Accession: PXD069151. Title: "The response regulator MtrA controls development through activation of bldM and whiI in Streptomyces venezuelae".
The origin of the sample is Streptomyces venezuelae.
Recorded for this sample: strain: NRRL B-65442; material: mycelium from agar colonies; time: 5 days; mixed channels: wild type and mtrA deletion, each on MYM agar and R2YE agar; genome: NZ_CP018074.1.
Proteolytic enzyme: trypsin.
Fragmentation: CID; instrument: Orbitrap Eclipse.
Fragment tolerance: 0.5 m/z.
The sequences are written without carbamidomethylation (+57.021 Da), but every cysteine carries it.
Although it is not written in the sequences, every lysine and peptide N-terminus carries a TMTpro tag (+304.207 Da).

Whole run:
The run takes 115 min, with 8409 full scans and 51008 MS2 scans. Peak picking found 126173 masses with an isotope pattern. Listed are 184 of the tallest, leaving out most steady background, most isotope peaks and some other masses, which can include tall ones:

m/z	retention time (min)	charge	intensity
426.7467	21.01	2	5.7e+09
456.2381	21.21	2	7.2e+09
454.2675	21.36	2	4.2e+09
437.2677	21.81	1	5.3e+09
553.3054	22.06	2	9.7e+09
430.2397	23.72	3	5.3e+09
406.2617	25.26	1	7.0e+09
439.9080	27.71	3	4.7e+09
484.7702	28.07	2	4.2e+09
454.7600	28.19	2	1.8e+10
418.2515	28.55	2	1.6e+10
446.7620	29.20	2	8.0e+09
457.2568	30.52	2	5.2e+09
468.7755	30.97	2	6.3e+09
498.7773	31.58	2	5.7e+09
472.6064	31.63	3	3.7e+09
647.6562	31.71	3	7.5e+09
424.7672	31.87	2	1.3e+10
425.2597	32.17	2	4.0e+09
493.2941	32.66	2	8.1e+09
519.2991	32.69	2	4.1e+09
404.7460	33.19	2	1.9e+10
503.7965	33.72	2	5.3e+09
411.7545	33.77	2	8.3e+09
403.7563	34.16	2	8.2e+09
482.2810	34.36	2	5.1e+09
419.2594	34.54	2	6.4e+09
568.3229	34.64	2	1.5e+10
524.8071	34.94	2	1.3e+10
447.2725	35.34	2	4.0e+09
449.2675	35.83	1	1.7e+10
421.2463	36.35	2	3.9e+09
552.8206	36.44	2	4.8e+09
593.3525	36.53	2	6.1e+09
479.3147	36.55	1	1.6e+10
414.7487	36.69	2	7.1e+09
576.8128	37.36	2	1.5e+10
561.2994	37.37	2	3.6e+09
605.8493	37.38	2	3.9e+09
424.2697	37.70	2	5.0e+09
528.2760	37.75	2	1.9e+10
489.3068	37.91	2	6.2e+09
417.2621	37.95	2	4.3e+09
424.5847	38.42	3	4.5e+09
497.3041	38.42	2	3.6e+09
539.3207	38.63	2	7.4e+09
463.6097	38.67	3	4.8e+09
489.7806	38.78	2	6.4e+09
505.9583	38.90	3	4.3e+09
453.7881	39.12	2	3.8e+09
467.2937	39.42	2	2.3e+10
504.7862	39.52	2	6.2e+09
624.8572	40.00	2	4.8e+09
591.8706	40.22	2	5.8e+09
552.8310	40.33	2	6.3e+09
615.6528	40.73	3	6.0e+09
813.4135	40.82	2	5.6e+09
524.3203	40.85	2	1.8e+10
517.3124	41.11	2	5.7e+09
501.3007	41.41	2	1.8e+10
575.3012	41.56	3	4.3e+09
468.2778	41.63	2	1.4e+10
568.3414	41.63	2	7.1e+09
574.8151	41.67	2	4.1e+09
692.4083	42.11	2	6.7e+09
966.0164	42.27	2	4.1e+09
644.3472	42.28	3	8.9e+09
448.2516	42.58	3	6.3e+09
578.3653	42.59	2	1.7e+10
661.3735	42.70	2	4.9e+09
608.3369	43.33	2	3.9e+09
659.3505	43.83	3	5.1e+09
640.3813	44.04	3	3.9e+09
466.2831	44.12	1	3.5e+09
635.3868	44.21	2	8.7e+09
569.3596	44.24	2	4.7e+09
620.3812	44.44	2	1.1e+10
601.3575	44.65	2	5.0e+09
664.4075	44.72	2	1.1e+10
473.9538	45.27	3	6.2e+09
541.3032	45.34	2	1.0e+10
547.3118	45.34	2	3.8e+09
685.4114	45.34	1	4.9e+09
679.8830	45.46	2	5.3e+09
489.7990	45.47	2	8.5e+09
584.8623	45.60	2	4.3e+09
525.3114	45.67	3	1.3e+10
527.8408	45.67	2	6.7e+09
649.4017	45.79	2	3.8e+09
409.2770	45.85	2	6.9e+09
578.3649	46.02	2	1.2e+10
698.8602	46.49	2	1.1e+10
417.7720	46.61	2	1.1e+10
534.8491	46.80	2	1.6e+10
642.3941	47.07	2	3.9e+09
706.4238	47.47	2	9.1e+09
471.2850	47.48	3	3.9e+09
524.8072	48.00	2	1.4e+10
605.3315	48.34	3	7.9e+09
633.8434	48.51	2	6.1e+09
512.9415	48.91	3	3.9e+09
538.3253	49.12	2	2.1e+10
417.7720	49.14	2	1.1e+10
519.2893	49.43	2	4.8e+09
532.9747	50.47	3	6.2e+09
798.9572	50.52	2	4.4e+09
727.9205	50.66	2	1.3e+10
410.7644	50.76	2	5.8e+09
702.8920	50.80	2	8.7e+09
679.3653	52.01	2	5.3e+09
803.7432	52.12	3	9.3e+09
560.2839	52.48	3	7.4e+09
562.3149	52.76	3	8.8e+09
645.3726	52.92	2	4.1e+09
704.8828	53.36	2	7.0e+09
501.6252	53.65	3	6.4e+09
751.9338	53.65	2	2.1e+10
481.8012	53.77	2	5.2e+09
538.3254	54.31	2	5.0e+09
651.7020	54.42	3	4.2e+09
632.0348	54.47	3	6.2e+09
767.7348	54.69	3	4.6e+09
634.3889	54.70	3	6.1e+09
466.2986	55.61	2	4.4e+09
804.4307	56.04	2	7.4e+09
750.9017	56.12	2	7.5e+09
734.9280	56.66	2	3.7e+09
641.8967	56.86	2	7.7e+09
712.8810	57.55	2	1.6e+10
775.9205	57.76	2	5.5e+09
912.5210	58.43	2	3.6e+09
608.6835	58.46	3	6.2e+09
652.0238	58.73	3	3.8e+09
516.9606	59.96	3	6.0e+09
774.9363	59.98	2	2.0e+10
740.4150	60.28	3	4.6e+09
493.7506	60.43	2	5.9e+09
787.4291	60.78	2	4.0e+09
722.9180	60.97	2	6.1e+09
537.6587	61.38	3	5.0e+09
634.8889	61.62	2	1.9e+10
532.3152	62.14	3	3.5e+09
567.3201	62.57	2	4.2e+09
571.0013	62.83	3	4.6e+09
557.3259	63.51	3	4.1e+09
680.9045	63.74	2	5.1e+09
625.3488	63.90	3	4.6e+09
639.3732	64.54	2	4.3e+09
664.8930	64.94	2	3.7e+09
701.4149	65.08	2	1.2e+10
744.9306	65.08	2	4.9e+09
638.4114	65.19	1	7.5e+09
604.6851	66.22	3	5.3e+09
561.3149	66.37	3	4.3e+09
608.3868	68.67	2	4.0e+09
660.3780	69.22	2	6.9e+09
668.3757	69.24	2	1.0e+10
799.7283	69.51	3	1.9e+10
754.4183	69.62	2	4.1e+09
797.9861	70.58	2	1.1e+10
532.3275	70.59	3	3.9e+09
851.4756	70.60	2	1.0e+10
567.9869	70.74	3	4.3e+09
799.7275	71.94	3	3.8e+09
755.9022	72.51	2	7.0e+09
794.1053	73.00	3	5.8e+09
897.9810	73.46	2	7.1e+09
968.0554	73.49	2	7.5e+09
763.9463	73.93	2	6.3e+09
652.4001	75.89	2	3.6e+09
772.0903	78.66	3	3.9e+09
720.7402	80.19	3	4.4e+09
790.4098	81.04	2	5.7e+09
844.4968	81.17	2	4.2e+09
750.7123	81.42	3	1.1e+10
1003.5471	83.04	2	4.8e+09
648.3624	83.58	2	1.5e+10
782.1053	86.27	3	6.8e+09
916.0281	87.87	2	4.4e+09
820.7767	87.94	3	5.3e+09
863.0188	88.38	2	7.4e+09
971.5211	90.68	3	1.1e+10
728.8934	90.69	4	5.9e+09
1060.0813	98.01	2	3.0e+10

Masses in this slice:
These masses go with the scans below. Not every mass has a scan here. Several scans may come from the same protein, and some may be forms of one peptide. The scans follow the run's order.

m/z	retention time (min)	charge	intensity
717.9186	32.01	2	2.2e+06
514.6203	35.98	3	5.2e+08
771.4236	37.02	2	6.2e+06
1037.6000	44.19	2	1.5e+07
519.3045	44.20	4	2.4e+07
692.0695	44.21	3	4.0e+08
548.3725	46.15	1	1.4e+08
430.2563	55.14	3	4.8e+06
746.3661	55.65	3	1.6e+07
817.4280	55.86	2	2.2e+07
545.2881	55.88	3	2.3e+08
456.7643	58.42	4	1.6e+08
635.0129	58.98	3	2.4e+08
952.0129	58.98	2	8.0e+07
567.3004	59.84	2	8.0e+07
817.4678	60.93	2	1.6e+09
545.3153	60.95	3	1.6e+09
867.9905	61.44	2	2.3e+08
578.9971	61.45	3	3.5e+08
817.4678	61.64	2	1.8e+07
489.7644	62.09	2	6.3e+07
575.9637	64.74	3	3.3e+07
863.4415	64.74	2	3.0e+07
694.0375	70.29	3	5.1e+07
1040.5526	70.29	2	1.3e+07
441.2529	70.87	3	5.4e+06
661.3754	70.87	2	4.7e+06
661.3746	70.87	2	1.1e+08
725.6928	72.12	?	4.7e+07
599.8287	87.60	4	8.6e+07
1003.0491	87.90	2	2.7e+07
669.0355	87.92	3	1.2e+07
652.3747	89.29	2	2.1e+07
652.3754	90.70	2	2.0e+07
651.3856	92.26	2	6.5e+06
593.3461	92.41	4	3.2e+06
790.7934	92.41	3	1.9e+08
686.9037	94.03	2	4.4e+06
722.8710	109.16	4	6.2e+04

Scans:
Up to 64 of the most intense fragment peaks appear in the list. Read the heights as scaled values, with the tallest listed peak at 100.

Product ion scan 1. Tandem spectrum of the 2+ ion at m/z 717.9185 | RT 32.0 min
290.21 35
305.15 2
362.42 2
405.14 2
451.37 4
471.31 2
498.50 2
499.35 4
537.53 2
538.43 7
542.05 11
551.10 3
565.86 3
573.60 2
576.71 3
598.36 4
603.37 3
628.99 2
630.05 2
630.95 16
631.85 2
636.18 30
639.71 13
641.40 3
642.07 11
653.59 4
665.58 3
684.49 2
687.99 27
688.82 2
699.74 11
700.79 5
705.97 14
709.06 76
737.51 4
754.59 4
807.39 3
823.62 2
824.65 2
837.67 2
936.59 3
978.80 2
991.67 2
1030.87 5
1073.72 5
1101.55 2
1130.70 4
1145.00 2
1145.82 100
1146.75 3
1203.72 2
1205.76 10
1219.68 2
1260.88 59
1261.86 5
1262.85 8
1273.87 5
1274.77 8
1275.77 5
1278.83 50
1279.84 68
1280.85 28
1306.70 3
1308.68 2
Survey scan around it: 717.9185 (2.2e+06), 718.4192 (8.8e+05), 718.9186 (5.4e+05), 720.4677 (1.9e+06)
Interpretation: GHVKDDR
Est. probability: 0.75
Annotated peaks: 1145.82 = b_5; 709.06 = prec-H2O 2+; 1260.88 = b_6; 290.21 = y_2; 630.95 = b_6 2+; 1030.87 = b_4; 1073.72 = y_6; 1261.86 = b_6 iso1; 598.36 = b_3; 499.35 = b_2; 936.59 = y_5; 1146.75 = b_5 iso1; 405.14 = y_3; 837.67 = y_4; 537.53 = y_6 2+; 362.42 = b_1

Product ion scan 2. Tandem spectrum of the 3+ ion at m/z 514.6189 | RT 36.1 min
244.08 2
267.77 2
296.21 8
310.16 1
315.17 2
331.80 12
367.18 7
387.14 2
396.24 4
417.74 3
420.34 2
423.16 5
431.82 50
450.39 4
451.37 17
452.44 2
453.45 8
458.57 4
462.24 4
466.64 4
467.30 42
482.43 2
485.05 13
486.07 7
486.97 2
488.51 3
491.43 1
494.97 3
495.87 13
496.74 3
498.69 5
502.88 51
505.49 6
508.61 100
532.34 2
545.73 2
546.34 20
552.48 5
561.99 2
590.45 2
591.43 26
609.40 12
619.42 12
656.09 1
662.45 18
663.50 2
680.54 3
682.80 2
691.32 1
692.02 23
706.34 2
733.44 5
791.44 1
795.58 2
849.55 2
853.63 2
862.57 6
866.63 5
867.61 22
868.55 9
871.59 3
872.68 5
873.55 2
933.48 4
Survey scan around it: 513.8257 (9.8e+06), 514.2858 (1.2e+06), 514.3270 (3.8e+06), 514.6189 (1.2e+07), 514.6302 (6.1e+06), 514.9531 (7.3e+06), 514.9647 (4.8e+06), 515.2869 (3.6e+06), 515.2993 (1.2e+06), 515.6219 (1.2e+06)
Interpretation: DAQNEAGTK
Est. probability: 0.99
Annotated peaks: 508.61 = prec-H2O 3+; 431.82 = b_5 2+; 467.30 = b_6 2+; 591.43 = a_3 or y_3-H2O; 546.34 = b_8 2+; 662.45 = y_4-H2O; 451.37 = y_1; 495.87 = b_7 2+; 609.40 = y_3; 619.42 = b_3; 331.80 = y_4-H2O 2+; 367.18 = b_4 2+; 862.57 = b_5; 733.44 = b_4; 552.48 = y_2; 462.24 = y_6 2+; 933.48 = b_6; 680.54 = y_4; 452.44 = y_1 iso1; 663.50 = y_4-H2O iso1

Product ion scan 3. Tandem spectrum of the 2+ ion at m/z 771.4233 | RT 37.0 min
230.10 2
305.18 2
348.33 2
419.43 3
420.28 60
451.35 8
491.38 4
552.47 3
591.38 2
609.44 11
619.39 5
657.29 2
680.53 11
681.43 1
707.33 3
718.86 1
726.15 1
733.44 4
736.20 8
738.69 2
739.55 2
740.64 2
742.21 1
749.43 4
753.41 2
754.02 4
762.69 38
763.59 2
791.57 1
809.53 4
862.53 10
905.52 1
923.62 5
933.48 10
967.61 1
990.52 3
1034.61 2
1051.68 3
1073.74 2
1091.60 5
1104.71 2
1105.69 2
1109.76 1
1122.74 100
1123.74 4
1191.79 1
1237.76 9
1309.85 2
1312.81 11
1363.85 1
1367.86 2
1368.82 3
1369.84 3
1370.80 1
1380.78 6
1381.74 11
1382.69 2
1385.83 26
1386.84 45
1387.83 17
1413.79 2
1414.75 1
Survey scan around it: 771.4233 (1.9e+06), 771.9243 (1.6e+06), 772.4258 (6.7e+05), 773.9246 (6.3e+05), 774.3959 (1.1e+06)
The same neutral mass as scan 2, at another charge. Shared peaks include that scan's b_3, b_4, b_5, b_6, y_1, y_2, y_3 and y_4.
Interpretation: DAQNEAGTK
Est. probability: 0.99
Annotated peaks: 1122.74 = y_8; 420.28 = b_1; 762.69 = prec-H2O 2+; 609.44 = y_3; 680.53 = y_4; 933.48 = b_6; 862.53 = b_5; 451.35 = y_1; 1091.60 = b_8; 619.39 = b_3; 923.62 = y_6; 1123.74 = y_8 iso1; 809.53 = y_5; 733.44 = b_4; 491.38 = b_2; 990.52 = b_7; 1051.68 = y_7; 552.47 = y_2; 1105.69 = y_8-NH3; 1104.71 = y_8-H2O; 681.43 = y_4 iso1

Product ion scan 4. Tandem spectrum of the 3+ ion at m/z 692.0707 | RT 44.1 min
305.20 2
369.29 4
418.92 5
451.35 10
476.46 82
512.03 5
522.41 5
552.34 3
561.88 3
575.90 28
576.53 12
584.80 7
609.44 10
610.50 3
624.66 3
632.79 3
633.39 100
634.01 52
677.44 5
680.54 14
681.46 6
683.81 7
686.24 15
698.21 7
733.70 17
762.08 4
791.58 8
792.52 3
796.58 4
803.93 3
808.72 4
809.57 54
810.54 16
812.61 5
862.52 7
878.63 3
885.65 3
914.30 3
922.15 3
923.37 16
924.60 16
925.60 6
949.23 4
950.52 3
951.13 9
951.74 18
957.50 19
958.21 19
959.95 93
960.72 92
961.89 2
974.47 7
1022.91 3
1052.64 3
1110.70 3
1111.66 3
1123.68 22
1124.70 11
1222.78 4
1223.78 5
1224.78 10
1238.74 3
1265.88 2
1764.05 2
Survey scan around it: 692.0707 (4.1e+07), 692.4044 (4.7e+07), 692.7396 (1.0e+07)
Against scan 2, the neutral mass is about 532.36 Da heavier. The peaks in common include scan 2's y_1, y_2, y_3 and y_4. Shifted by that mass, divided by the ion's charge: scan 2's b_4 to 1265.88 (b_6 here), b_4 2+ to 633.39 (b_6 2+ here), b_5 2+ to 698.21 (b_7 2+ here), b_6 2+ to 733.70 (b_8 2+ here), b_7 2+ to 762.08 (b_9 2+ here).
Interpretation: KVDAQN[Deamidated]EAGTK
Est. probability: 0.98
Annotated peaks: 633.39 = b_6 2+; 476.46 = b_3 2+; 809.57 = y_5; 575.90 = b_5 2+; 1123.68 = y_8; 951.74 = b_3; 733.70 = b_8 2+; 810.54 = y_5 iso1; 924.60 = y_6; 686.24 = prec-H2O 3+; 680.54 = y_4; 1124.70 = y_8 iso1; 609.44 = y_3; 451.35 = y_1; 791.58 = y_5-H2O; 698.21 = b_7 2+; 681.46 = y_4 iso1; 925.60 = y_6 iso1; 418.92 = b_2 2+; 812.61 = b_10 2+; 512.03 = b_4 2+; 762.08 = b_9 2+; 808.72 = a_2; 369.29 = b_1 2+; 552.34 = y_2; 610.50 = y_3 iso1; 1238.74 = y_9; 1052.64 = y_7; 305.20 = y_3 2+; 1265.88 = b_6

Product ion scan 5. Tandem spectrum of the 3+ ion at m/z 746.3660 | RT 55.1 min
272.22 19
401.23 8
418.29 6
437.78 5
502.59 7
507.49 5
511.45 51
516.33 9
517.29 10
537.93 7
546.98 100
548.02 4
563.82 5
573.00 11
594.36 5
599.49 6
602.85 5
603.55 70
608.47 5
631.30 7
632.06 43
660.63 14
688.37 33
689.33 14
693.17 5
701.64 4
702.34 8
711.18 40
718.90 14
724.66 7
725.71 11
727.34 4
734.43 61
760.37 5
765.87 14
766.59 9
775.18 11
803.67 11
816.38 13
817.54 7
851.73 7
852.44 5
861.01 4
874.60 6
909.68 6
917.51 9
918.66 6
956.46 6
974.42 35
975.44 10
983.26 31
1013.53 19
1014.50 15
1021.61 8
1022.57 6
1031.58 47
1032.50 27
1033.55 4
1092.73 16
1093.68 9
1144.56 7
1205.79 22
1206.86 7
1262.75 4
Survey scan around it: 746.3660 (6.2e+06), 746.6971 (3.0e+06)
Interpretation: no reliable match

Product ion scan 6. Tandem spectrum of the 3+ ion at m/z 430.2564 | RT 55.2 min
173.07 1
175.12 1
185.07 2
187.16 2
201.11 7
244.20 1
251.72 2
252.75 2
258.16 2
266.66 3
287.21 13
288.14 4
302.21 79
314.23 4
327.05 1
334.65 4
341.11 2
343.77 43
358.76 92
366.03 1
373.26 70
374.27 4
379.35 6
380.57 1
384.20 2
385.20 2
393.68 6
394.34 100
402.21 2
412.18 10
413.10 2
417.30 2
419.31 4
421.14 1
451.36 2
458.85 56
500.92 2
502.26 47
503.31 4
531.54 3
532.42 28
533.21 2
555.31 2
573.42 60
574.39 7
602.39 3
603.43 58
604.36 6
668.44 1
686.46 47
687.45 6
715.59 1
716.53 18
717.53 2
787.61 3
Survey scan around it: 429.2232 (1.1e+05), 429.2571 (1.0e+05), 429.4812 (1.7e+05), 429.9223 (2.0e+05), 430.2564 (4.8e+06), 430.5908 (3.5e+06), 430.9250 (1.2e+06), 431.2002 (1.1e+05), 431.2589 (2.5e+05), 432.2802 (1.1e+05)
Interpretation: NIALAEPTR
Est. probability: 0.99
Annotated peaks: 394.34 = b_5 2+; 358.76 = b_4 2+; 302.21 = b_3 2+; 373.26 = y_3; 573.42 = y_5; 603.43 = b_3; 458.85 = b_6 2+; 686.46 = y_6; 502.26 = y_4; 343.77 = y_6 2+; 532.42 = b_2; 716.53 = b_4; 287.21 = y_5 2+; 574.39 = y_5 iso1; 379.35 = y_7 2+; 604.36 = b_3 iso1; 687.45 = y_6 iso1; 419.31 = b_1; 503.31 = y_4 iso1; 374.27 = y_3 iso1; 787.61 = b_5; 251.72 = y_4 2+; 187.16 = y_3 2+; 717.53 = b_4 iso1

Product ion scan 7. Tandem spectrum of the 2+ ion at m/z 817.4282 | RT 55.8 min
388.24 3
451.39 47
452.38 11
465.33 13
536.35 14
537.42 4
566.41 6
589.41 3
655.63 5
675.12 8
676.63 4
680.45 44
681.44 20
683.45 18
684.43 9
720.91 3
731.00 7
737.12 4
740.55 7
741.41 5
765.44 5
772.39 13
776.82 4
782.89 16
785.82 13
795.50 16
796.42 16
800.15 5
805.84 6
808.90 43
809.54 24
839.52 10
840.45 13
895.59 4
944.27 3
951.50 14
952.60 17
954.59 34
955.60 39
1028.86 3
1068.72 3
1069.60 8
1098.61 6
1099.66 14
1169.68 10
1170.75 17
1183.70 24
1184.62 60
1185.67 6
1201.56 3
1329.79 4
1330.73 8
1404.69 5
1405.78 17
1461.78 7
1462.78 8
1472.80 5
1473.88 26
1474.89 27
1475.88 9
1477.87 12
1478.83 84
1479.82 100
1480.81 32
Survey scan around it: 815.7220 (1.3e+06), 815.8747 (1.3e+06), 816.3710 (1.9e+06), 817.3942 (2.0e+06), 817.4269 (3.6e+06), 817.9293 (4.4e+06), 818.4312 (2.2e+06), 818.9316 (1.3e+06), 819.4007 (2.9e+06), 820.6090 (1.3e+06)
Interpretation: CAFGVDNDK
Est. probability: 0.99
Annotated peaks: 451.39 = y_1; 680.45 = y_3; 808.90 = prec-H2O 2+; 954.59 = b_6; 1183.70 = b_8; 681.44 = y_3 iso1; 683.45 = b_3; 795.50 = y_4; 951.50 = y_6; 536.35 = b_2; 465.33 = b_1; 452.38 = y_1 iso1; 1169.68 = y_8; 839.52 = b_5; 684.43 = b_3 iso1; 740.55 = b_4; 566.41 = y_2; 1098.61 = y_7; 537.42 = b_2 iso1; 1068.72 = b_7

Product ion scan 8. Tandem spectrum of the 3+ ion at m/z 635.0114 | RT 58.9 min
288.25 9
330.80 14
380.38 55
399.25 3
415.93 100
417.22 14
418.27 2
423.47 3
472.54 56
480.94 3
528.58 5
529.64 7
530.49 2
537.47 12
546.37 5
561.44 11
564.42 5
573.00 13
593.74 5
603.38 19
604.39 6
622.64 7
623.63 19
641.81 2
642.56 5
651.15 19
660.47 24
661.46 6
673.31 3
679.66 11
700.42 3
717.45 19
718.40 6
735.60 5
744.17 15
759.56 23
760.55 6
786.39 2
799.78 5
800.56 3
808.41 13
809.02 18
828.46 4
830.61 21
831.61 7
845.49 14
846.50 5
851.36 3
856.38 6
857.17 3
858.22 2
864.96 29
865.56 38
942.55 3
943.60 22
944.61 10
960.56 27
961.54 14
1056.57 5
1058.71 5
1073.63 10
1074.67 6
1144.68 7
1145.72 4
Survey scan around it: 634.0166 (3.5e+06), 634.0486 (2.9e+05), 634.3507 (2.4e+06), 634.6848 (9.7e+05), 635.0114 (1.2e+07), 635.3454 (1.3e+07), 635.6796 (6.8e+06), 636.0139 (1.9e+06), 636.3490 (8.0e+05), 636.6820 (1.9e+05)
Interpretation: GAQVVALDQNGEEIR
Est. probability: 0.99
Annotated peaks: 415.93 = b_6 2+; 472.54 = b_7 2+; 380.38 = b_5 2+; 864.96 = b_14 2+; 960.56 = y_8; 660.47 = b_4; 759.56 = b_5; 943.60 = b_7; 830.61 = b_6; 717.45 = y_6; 651.15 = b_10 2+; 603.38 = y_5; 744.17 = b_12 2+; 417.22 = y_3; 845.49 = y_7; 330.80 = b_4 2+; 961.54 = y_8 iso1; 573.00 = y_10 2+; 808.41 = b_13 2+; 537.47 = y_9 2+; 679.66 = b_11 2+; 561.44 = b_3; 944.61 = b_7 iso1; 1073.63 = y_9; 288.25 = y_2; 1144.68 = y_10; 622.64 = y_11 2+; 831.61 = b_6 iso1; 718.40 = y_6 iso1; 1074.67 = y_9 iso1; 604.39 = y_5 iso1; 661.46 = b_4 iso1; 760.55 = b_5 iso1; 1056.57 = y_9-NH3; 546.37 = y_4; 1058.71 = b_8; 846.50 = y_7 iso1; 828.46 = y_7-NH3; 1145.72 = y_10 iso1; 399.25 = y_3-H2O; 480.94 = y_8 2+; 423.47 = y_7 2+; 942.55 = y_8-H2O; 700.42 = y_6-NH3; 418.27 = y_3 iso1

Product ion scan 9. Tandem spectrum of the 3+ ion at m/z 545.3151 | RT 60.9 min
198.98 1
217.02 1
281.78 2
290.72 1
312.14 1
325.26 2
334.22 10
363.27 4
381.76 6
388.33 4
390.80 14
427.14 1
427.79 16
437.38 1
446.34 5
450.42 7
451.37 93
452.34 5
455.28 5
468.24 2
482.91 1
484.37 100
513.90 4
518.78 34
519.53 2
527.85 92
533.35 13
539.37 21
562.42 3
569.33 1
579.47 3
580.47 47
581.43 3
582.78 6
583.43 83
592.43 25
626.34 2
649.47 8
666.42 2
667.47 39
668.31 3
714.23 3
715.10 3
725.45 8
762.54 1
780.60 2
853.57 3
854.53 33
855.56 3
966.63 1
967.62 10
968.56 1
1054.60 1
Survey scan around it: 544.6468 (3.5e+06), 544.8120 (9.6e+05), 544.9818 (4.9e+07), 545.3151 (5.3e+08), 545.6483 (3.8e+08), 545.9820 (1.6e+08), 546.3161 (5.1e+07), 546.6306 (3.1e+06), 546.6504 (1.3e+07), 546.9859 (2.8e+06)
Interpretation: YTGVELSEK
Est. probability: 0.99
Annotated peaks: 484.37 = b_6 2+; 451.37 = y_1; 527.85 = b_7 2+; 583.43 = b_8-H2O 2+ or y_8 2+; 580.47 = y_2; 667.47 = y_3; 518.78 = b_7-H2O 2+; 854.53 = b_5; 592.43 = b_8 2+; 539.37 = prec-H2O 3+; 427.79 = b_5 2+; 390.80 = y_4 2+; 533.35 = y_7 2+; 334.22 = y_3 2+; 967.62 = b_6; 725.45 = b_4; 649.47 = y_3-H2O; 381.76 = y_4-H2O 2+; 446.34 = y_5-H2O 2+; 452.34 = y_1 iso1; 455.28 = y_5 2+; 363.27 = b_4 2+; 581.43 = y_2 iso1; 562.42 = y_2-H2O; 668.31 = y_3 iso1; 855.56 = b_5 iso1; 626.34 = b_3; 780.60 = y_4; 968.56 = b_6 iso1; 1054.60 = b_7

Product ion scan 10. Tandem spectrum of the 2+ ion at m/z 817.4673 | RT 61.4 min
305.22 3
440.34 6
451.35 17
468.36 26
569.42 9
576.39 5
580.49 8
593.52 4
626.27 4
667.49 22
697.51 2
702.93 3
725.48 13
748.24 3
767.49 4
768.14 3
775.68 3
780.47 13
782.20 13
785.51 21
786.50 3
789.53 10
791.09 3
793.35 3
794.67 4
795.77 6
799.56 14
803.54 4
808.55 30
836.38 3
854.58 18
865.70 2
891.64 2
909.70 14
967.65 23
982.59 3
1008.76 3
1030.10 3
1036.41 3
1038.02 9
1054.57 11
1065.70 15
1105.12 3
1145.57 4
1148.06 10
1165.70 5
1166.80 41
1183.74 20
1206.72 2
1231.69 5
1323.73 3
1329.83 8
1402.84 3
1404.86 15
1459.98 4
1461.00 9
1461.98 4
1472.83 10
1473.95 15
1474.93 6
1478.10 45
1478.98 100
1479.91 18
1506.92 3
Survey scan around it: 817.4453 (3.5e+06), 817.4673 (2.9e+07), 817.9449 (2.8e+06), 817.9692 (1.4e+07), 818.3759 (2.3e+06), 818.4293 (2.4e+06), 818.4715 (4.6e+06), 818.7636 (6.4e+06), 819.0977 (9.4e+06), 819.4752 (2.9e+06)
The same neutral mass as scan 9, at another charge. Shared peaks include that scan's b_4, b_5, b_6, b_7, y_1, y_2, y_3 and y_4.
Interpretation: YTGVELSEK
Est. probability: 0.99
Annotated peaks: 1166.80 = y_8; 808.55 = prec-H2O 2+; 468.36 = b_1; 967.65 = b_6; 667.49 = y_3; 1183.74 = b_8; 854.58 = b_5; 451.35 = y_1; 1065.70 = y_7; 909.70 = y_5; 780.47 = y_4; 725.48 = b_4; 1054.57 = b_7; 569.42 = b_2; 580.49 = y_2; 440.34 = a_1; 1165.70 = b_8-H2O; 1008.76 = y_6; 891.64 = y_5-H2O; 697.51 = a_4

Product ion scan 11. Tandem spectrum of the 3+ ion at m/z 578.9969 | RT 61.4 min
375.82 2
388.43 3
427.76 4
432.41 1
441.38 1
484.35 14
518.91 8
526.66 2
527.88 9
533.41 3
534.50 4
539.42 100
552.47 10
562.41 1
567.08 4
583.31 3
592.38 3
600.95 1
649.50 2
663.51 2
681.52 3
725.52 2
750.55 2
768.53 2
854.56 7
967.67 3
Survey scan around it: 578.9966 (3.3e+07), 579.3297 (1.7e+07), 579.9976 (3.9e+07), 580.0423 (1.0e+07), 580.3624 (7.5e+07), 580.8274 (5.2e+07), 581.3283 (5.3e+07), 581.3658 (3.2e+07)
Compared with scan 9, the neutral mass is about 101.05 Da heavier. Shared peaks include that scan's b_4, b_5, b_5 2+, b_6, b_6 2+, b_7 2+ and b_8 2+. Shifted by that mass: scan 9's y_1 to 552.47 (y_2 here), y_2 to 681.52 (y_3 here), y_3 to 768.53 (y_4 here).
Interpretation: YTGVELSEKT
Est. probability: 0.90
Annotated peaks: 539.42 = b_9 3+; 484.35 = b_6 2+; 552.47 = y_2; 527.88 = b_7 2+; 518.91 = b_7-H2O 2+; 854.56 = b_5; 427.76 = b_5 2+; 534.50 = y_2-H2O; 592.38 = b_8 2+; 967.67 = b_6; 681.52 = y_3; 768.53 = y_4; 725.52 = b_4

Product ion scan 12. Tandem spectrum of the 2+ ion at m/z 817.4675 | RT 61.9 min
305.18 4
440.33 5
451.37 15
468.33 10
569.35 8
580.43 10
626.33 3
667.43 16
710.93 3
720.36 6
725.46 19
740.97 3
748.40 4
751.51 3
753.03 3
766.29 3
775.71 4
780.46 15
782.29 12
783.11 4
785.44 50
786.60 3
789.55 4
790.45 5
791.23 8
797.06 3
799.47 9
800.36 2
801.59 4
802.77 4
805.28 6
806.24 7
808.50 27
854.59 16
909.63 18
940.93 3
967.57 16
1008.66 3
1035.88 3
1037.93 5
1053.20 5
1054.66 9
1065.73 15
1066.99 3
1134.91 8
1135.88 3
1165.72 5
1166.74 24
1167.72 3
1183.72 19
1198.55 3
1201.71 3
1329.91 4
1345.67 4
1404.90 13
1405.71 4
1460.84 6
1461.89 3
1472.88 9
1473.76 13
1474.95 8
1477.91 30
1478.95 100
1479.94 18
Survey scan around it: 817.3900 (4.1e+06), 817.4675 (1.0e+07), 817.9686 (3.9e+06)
Same precursor as scan 10. Recurring here: scan 10's y_1, y_2, y_3, y_4, y_5, y_6, y_7 and y_8.
Interpretation: YTGVELSEK
Est. probability: 0.99
Annotated peaks: 808.50 = prec-H2O 2+; 1166.74 = y_8; 725.46 = b_4; 1183.72 = b_8; 909.63 = y_5; 854.59 = b_5; 967.57 = b_6; 667.43 = y_3; 1065.73 = y_7; 780.46 = y_4; 451.37 = y_1; 580.43 = y_2; 468.33 = b_1; 1054.66 = b_7; 569.35 = b_2; 440.33 = a_1; 1165.72 = b_8-H2O; 626.33 = b_3; 1008.66 = y_6; 1167.72 = y_8 iso1

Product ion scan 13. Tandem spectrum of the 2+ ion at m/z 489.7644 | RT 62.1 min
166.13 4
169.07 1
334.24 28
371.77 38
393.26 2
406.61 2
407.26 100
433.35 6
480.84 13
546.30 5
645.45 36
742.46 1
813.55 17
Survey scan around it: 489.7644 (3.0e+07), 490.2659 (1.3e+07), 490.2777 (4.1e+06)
Interpretation: GAPDPAF
Est. probability: 0.98
Annotated peaks: 645.45 = b_4; 334.24 = y_3; 813.55 = b_6; 480.84 = prec-H2O 2+; 433.35 = b_2; 546.30 = y_5; 166.13 = y_1; 742.46 = b_5

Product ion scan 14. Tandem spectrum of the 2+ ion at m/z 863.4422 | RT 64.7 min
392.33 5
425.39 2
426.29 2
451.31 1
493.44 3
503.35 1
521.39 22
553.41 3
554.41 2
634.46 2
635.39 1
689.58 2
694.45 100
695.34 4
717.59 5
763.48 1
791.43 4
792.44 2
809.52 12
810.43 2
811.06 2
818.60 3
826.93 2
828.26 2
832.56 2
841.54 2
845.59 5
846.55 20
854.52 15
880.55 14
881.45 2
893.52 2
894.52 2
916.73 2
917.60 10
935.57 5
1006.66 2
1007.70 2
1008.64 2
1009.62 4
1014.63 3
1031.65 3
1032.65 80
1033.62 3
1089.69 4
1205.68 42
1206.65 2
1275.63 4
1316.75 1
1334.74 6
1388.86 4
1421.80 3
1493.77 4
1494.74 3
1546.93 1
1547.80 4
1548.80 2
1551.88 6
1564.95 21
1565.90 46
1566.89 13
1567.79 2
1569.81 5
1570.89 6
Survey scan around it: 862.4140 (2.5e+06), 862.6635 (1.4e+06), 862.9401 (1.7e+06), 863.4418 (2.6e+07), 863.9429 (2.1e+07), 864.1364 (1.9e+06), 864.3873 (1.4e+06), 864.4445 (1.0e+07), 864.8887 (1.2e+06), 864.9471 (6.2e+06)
Interpretation: SEPVEADGWIYR
Est. probability: 0.99
Annotated peaks: 694.45 = y_5; 1032.65 = b_7; 1205.68 = y_10; 521.39 = b_2; 846.55 = b_5; 854.52 = prec-H2O 2+; 880.55 = y_7; 809.52 = y_6; 917.60 = b_6; 1551.88 = b_11; 1334.74 = y_11; 717.59 = b_4; 392.33 = b_1; 1009.62 = y_8; 1089.69 = b_8; 1388.86 = b_10; 791.43 = y_6-H2O; 695.34 = y_5 iso1; 1275.63 = b_9; 493.44 = a_2; 818.60 = a_5; 1014.63 = b_7-H2O; 1033.62 = b_7 iso1; 810.43 = y_6 iso1; 881.45 = y_7 iso1; 1206.65 = y_10 iso1; 1316.75 = y_11-H2O; 503.35 = b_2-H2O

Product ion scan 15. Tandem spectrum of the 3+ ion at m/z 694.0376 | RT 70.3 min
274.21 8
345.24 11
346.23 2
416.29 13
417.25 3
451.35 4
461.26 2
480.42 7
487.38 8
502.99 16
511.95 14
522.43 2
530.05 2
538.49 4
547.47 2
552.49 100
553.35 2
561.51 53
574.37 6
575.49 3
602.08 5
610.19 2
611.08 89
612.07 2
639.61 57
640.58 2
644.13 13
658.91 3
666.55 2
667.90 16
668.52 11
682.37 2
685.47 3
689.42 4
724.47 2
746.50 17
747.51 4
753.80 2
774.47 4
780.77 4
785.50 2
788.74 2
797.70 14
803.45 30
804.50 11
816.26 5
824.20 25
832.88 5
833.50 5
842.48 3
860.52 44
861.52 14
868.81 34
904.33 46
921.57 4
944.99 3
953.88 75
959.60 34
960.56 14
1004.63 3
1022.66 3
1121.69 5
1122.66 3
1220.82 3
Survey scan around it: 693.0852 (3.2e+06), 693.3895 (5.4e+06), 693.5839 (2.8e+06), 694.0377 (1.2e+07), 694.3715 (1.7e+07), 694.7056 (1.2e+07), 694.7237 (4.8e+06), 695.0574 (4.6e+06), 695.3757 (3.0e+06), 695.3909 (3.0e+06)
Interpretation: LDSPGFTVVGGGDSAAAVR
Est. probability: 0.99
Annotated peaks: 611.08 = b_9 2+; 953.88 = b_18 2+; 639.61 = b_10 2+; 561.51 = b_8 2+; 904.33 = b_17 2+; 860.52 = y_10; 868.81 = b_16 2+; 959.60 = y_11; 803.45 = y_9; 824.20 = b_15-H2O 2+; 746.50 = y_8 or a_5; 667.90 = b_11 2+; 511.95 = b_7 2+; 797.70 = b_14 2+; 861.52 = y_10 iso1; 960.56 = y_11 iso1; 416.29 = y_4; 345.24 = y_3; 804.50 = y_9 iso1; 274.21 = y_2; 487.38 = y_5; 480.42 = y_11 2+; 574.37 = y_6; 1121.69 = b_8; 689.42 = y_7; 921.57 = b_6; 1220.82 = b_9; 417.25 = y_4 iso1; 1004.63 = b_7-H2O; 658.91 = b_11-H2O 2+; 842.48 = y_10-H2O; 1122.66 = b_8 iso1; 1022.66 = b_7; 575.49 = y_6 iso1; 682.37 = y_15 2+; 530.05 = y_12 2+

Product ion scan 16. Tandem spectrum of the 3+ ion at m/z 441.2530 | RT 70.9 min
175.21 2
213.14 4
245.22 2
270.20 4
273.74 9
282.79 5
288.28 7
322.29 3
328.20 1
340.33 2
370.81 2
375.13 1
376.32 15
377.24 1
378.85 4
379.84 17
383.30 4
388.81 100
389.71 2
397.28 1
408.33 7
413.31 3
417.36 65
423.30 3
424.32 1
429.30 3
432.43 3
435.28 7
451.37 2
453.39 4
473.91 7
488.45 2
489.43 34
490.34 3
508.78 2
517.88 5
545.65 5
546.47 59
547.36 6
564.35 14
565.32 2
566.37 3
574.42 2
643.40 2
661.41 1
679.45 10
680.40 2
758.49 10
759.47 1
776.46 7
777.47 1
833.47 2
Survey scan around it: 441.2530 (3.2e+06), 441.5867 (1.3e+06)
Interpretation: ALGPDFEIR
Est. probability: 0.99
Annotated peaks: 388.81 = y_6 2+; 417.36 = y_3 or y_7 2+; 546.47 = b_3; 489.43 = b_2; 379.84 = b_5 2+ or y_6-H2O 2+; 376.32 = b_1; 564.35 = y_4; 679.45 = y_5; 758.49 = b_5; 273.74 = y_4-H2O 2+ or b_3 2+; 288.28 = y_2; 473.91 = y_8 2+; 776.46 = y_6; 282.79 = y_4 2+; 517.88 = b_7 2+; 453.39 = b_6 2+; 490.34 = b_2 iso1; 322.29 = b_4 2+; 565.32 = y_4 iso1; 574.42 = b_8 2+; 680.40 = y_5 iso1; 833.47 = y_7; 777.47 = y_6 iso1; 759.47 = b_5 iso1; 377.24 = b_1 iso1

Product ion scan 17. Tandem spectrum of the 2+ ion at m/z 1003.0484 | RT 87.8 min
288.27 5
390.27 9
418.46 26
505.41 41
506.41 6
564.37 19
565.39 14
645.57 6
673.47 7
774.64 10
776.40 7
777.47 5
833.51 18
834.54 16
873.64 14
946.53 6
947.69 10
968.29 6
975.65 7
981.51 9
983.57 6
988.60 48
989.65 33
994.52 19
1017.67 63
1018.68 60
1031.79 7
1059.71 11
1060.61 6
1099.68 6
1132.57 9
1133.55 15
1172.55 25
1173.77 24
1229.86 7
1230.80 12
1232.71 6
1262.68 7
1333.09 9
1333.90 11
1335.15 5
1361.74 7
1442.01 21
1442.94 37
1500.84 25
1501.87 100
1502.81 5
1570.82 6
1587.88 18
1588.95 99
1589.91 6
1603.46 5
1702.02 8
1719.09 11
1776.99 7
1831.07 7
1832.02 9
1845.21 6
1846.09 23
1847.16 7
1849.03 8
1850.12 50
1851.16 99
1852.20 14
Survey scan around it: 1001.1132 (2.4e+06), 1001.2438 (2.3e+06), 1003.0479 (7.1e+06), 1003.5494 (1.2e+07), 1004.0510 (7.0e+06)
Against scan 16, the neutral mass is about 683.35 Da heavier. Recurring here: scan 16's y_2, y_4, y_6 and y_7. Shifted by that mass: that scan's b_1 to 1059.71 (b_8 here), b_3 to 1229.86 (b_10 here), b_5 to 1442.01 (b_12 here).
Interpretation: LSPATVDALGPDFEIR
Est. probability: 0.99
Annotated peaks: 1588.95 = b_13; 1017.67 = y_9; 988.60 = b_7; 505.41 = b_2; 989.65 = b_7 iso1; 418.46 = b_1; 1500.84 = y_14; 1442.01 = b_12; 564.37 = y_4; 833.51 = y_7; 1587.88 = y_15; 873.64 = b_6; 1059.71 = b_8; 774.64 = b_5; 390.27 = a_1; 1132.57 = y_10; 1229.86 = b_10; 776.40 = y_6; 673.47 = b_4; 1831.07 = b_15; 1060.61 = b_8 iso1; 946.53 = y_8; 645.57 = a_4; 1589.91 = b_13 iso1; 506.41 = b_2 iso1; 288.27 = y_2

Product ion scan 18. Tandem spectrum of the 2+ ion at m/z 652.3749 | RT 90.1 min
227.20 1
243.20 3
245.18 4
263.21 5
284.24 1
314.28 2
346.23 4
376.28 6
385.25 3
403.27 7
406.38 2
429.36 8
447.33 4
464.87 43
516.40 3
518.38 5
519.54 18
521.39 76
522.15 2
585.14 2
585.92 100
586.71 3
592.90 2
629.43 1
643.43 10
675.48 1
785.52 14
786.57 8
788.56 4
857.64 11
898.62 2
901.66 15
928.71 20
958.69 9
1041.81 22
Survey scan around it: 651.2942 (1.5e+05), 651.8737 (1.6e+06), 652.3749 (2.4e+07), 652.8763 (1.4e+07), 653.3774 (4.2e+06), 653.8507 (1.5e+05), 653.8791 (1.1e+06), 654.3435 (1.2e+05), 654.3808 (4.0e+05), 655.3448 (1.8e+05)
Interpretation: TLPGLAALED
Est. probability: 0.99
Annotated peaks: 1041.81 = b_8; 928.71 = b_7; 519.54 = b_2; 785.52 = y_8; 857.64 = b_6; 643.43 = prec-H2O 2+; 429.36 = y_4-H2O; 376.28 = y_3; 263.21 = y_2; 518.38 = y_5; 447.33 = y_4; 245.18 = y_2-H2O; 898.62 = y_9; 406.38 = b_1

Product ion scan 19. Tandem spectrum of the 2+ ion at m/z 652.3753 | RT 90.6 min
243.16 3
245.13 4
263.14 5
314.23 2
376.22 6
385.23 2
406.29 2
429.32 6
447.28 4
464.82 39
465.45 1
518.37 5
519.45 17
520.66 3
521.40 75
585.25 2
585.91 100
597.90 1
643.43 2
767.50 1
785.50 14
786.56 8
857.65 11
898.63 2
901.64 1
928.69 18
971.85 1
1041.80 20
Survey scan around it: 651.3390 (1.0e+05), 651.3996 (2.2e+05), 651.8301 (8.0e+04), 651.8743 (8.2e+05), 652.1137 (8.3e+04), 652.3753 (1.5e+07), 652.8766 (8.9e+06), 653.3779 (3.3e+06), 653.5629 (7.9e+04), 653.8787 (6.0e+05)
Same precursor as scan 18. The peaks in common include scan 18's b_6, b_7, b_8, y_2, y_3, y_4, y_5 and y_8.
Interpretation: TLPGLAALED
Est. probability: 0.99
Annotated peaks: 1041.80 = b_8; 928.69 = b_7; 519.45 = b_2; 785.50 = y_8; 857.65 = b_6; 786.56 = b_5; 429.32 = y_4-H2O; 376.22 = y_3; 263.14 = y_2; 518.37 = y_5; 447.28 = y_4; 245.13 = y_2-H2O; 643.43 = prec-H2O 2+; 767.50 = y_8-H2O

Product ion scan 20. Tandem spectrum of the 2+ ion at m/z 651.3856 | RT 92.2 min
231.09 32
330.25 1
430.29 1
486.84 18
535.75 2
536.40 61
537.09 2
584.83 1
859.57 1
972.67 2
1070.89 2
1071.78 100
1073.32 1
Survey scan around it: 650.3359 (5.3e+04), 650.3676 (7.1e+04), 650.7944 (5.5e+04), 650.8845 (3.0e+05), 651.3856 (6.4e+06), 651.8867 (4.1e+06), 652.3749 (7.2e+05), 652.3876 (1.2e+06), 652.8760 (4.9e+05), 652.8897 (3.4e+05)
Interpretation: LALAGELVPD
Est. probability: 0.90
Annotated peaks: 1071.78 = b_8; 231.09 = y_2; 486.84 = b_7 2+; 972.67 = b_7; 859.57 = b_6; 330.25 = y_3

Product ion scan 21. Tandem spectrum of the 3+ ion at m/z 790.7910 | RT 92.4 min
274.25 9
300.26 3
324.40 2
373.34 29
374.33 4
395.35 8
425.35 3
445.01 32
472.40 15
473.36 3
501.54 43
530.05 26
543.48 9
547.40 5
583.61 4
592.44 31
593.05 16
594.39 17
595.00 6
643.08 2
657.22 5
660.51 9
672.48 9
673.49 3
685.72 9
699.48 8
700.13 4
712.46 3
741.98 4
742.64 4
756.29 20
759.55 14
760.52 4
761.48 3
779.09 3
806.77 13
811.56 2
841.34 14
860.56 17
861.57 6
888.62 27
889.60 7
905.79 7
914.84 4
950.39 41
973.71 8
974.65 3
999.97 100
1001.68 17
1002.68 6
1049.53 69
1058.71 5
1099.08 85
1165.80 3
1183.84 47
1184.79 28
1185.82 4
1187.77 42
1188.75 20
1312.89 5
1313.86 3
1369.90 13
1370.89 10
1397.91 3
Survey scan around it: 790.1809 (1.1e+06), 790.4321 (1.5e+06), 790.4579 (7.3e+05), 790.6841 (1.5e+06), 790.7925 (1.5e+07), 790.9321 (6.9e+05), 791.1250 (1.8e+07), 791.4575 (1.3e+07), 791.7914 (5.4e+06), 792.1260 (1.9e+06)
Interpretation: NAGLEVIGEPILTSEAVVVR
Est. probability: 0.99
Annotated peaks: 999.97 = b_17 2+; 1099.08 = b_19 2+; 1049.53 = b_18 2+; 1183.84 = y_11; 501.54 = b_7 2+; 1187.77 = b_9; 950.39 = b_16 2+; 445.01 = b_6 2+; 592.44 = y_11 2+; 373.34 = y_3; 1184.79 = y_11 iso1; 888.62 = b_6; 530.05 = b_8 2+; 1188.75 = b_9 iso1; 756.29 = b_12 2+; 860.56 = y_8; 1001.68 = b_7; 594.39 = b_9 2+; 472.40 = y_4; 759.55 = y_7; 841.34 = b_14-H2O 2+; 1369.90 = y_13; 806.77 = b_13 2+; 1370.89 = y_13 iso1; 274.25 = y_2; 660.51 = b_4; 672.48 = y_6; 685.72 = y_13 2+; 543.48 = y_5; 395.35 = b_5 2+; 699.48 = b_11 2+; 973.71 = y_9; 889.60 = b_6 iso1; 905.79 = b_15-H2O 2+; 861.57 = y_8 iso1; 1002.68 = b_7 iso1; 657.22 = y_12 2+; 1312.89 = y_12; 547.40 = b_3; 1058.71 = b_8; 374.33 = y_3 iso1; 741.98 = y_14 2+; 760.52 = y_7 iso1; 583.61 = y_11-H2O 2+; 914.84 = b_15 2+; 974.65 = y_9 iso1; 1313.86 = y_12 iso1; 673.49 = y_6 iso1; 1165.80 = y_11-H2O; 1397.91 = b_11; 643.08 = b_10 2+

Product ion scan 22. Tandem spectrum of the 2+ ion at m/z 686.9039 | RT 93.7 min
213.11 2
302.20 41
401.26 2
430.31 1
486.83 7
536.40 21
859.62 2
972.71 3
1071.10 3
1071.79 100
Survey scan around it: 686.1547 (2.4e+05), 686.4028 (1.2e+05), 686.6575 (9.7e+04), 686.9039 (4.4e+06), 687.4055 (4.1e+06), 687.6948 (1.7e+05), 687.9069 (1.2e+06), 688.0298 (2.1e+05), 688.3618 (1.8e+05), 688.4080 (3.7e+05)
Relative to scan 20, the neutral mass is about 71.04 Da heavier. Shared peaks include that scan's b_6, b_7 and b_8. Moved by the same mass: scan 20's y_2 to 302.20 (y_3 here), y_3 to 401.26 (y_4 here).
Interpretation: LALAGELVPDA
Est. probability: 0.90
Annotated peaks: 1071.79 = b_8; 302.20 = y_3; 536.40 = b_8 2+; 972.71 = b_7; 859.62 = b_6; 401.26 = y_4

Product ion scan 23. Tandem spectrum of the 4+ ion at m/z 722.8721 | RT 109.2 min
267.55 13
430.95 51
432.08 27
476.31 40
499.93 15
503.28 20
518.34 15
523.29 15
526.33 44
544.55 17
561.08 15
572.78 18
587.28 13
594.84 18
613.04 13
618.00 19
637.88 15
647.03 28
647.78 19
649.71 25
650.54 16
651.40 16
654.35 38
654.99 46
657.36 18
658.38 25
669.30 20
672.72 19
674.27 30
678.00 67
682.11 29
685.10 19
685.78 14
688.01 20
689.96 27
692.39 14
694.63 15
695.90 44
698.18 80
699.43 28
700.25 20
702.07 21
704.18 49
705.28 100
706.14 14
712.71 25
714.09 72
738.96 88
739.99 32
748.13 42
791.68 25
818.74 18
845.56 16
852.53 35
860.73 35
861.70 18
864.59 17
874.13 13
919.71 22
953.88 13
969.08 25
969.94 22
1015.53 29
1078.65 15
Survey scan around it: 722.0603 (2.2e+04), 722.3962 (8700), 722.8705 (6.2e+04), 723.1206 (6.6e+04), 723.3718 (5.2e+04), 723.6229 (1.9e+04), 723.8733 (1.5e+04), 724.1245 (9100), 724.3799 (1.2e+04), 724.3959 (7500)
Interpretation: GVFEDVVDETVSYVNAPLFAQER
Est. probability: 0.99
Annotated peaks: 698.18 = y_12 2+; 430.95 = y_7 2+; 748.13 = b_11 2+; 654.35 = y_11 2+; 852.53 = b_5; 860.73 = y_7; 791.68 = b_12 2+; 503.28 = y_4; 861.70 = y_7 iso1

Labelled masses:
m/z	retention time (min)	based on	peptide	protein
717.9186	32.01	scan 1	GHVKDDR (uncertain)	rpsS, if the peptide is right
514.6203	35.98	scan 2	DAQNEAGTK	rpsS
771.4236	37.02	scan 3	DAQNEAGTK	rpsS
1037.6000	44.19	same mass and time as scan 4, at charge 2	KVDAQN[Deamidated]EAGTK	rpsS
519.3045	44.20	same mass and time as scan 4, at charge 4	KVDAQN[Deamidated]EAGTK	rpsS
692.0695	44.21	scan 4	KVDAQN[Deamidated]EAGTK	rpsS
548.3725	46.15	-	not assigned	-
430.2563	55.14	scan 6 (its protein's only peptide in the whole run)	NIALAEPTR	HlyC/CorC family transporter (A0A5P2B1A4) (rests on one peptide)
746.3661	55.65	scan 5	not assigned	-
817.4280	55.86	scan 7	CAFGVDNDK	SAM-dependent methyltransferase (A0A5P2AY52)
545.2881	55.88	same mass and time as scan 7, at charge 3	CAFGVDNDK	SAM-dependent methyltransferase (A0A5P2AY52)
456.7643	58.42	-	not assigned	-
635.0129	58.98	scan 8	GAQVVALDQNGEEIR	SAM-dependent methyltransferase (A0A5P2AY52)
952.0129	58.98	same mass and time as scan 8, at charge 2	GAQVVALDQNGEEIR	SAM-dependent methyltransferase (A0A5P2AY52)
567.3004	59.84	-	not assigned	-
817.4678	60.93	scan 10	YTGVELSEK	D-3-phosphoglycerate dehydrogenase (A0A5P2D4P2)
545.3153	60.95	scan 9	YTGVELSEK	D-3-phosphoglycerate dehydrogenase (A0A5P2D4P2)
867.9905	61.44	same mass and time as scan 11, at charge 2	YTGVELSEKT	D-3-phosphoglycerate dehydrogenase (A0A5P2D4P2)
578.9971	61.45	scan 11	YTGVELSEKT	D-3-phosphoglycerate dehydrogenase (A0A5P2D4P2)
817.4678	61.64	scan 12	YTGVELSEK	D-3-phosphoglycerate dehydrogenase (A0A5P2D4P2)
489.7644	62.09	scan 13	GAPDPAF	pgk
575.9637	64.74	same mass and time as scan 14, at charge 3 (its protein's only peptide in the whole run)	SEPVEADGWIYR	XRE family transcriptional regulator (A0A5P2ARC5) (rests on one peptide)
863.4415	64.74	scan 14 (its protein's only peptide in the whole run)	SEPVEADGWIYR	XRE family transcriptional regulator (A0A5P2ARC5) (rests on one peptide)
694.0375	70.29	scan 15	LDSPGFTVVGGGDSAAAVR	pgk
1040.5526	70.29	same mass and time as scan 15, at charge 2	LDSPGFTVVGGGDSAAAVR	pgk
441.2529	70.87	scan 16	ALGPDFEIR	D-3-phosphoglycerate dehydrogenase (A0A5P2D4P2)
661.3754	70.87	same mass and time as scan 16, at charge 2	ALGPDFEIR	D-3-phosphoglycerate dehydrogenase (A0A5P2D4P2)
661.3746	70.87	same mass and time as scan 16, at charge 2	ALGPDFEIR	D-3-phosphoglycerate dehydrogenase (A0A5P2D4P2)
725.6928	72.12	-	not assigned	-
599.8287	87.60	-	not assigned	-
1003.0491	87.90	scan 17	LSPATVDALGPDFEIR	D-3-phosphoglycerate dehydrogenase (A0A5P2D4P2)
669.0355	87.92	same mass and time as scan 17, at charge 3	LSPATVDALGPDFEIR	D-3-phosphoglycerate dehydrogenase (A0A5P2D4P2)
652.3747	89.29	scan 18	TLPGLAALED	pgk
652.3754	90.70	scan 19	TLPGLAALED	pgk
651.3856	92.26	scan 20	LALAGELVPD	D-3-phosphoglycerate dehydrogenase (A0A5P2D4P2)
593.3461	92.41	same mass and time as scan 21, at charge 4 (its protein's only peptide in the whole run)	NAGLEVIGEPILTSEAVVVR	hisG (rests on one peptide)
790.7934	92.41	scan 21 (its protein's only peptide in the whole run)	NAGLEVIGEPILTSEAVVVR	hisG (rests on one peptide)
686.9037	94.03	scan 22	LALAGELVPDA	D-3-phosphoglycerate dehydrogenase (A0A5P2D4P2)
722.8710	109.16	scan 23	GVFEDVVDETVSYVNAPLFAQER	D-3-phosphoglycerate dehydrogenase (A0A5P2D4P2)

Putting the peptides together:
- Scans 2, 3 and 4: 2 peptides of Small ribosomal subunit protein uS19 (rpsS, A0A5P2BKG8). These scans cover residues 18-28 of its 93 residues. Scan 1 may belong here too.
- Scans 7 and 8: 2 peptides of SAM-dependent methyltransferase (DEJ46_28055, A0A5P2AY52). These scans cover residues 35-49 and 184-192 of its 247 residues.
- Scans 9, 10, 11, 12, 16, 17, 20, 22 and 23: 7 peptides of D-3-phosphoglycerate dehydrogenase (DEJ50_09900, A0A5P2D4P2). These scans cover residues 13-28, 135-144, 302-312 and 372-394 of its 530 residues.
- Scans 13, 15, 18 and 19: 3 peptides of Phosphoglycerate kinase (pgk, A0A5P2D7H6). These scans cover residues 66-72, 349-367 and 394-403 of its 403 residues.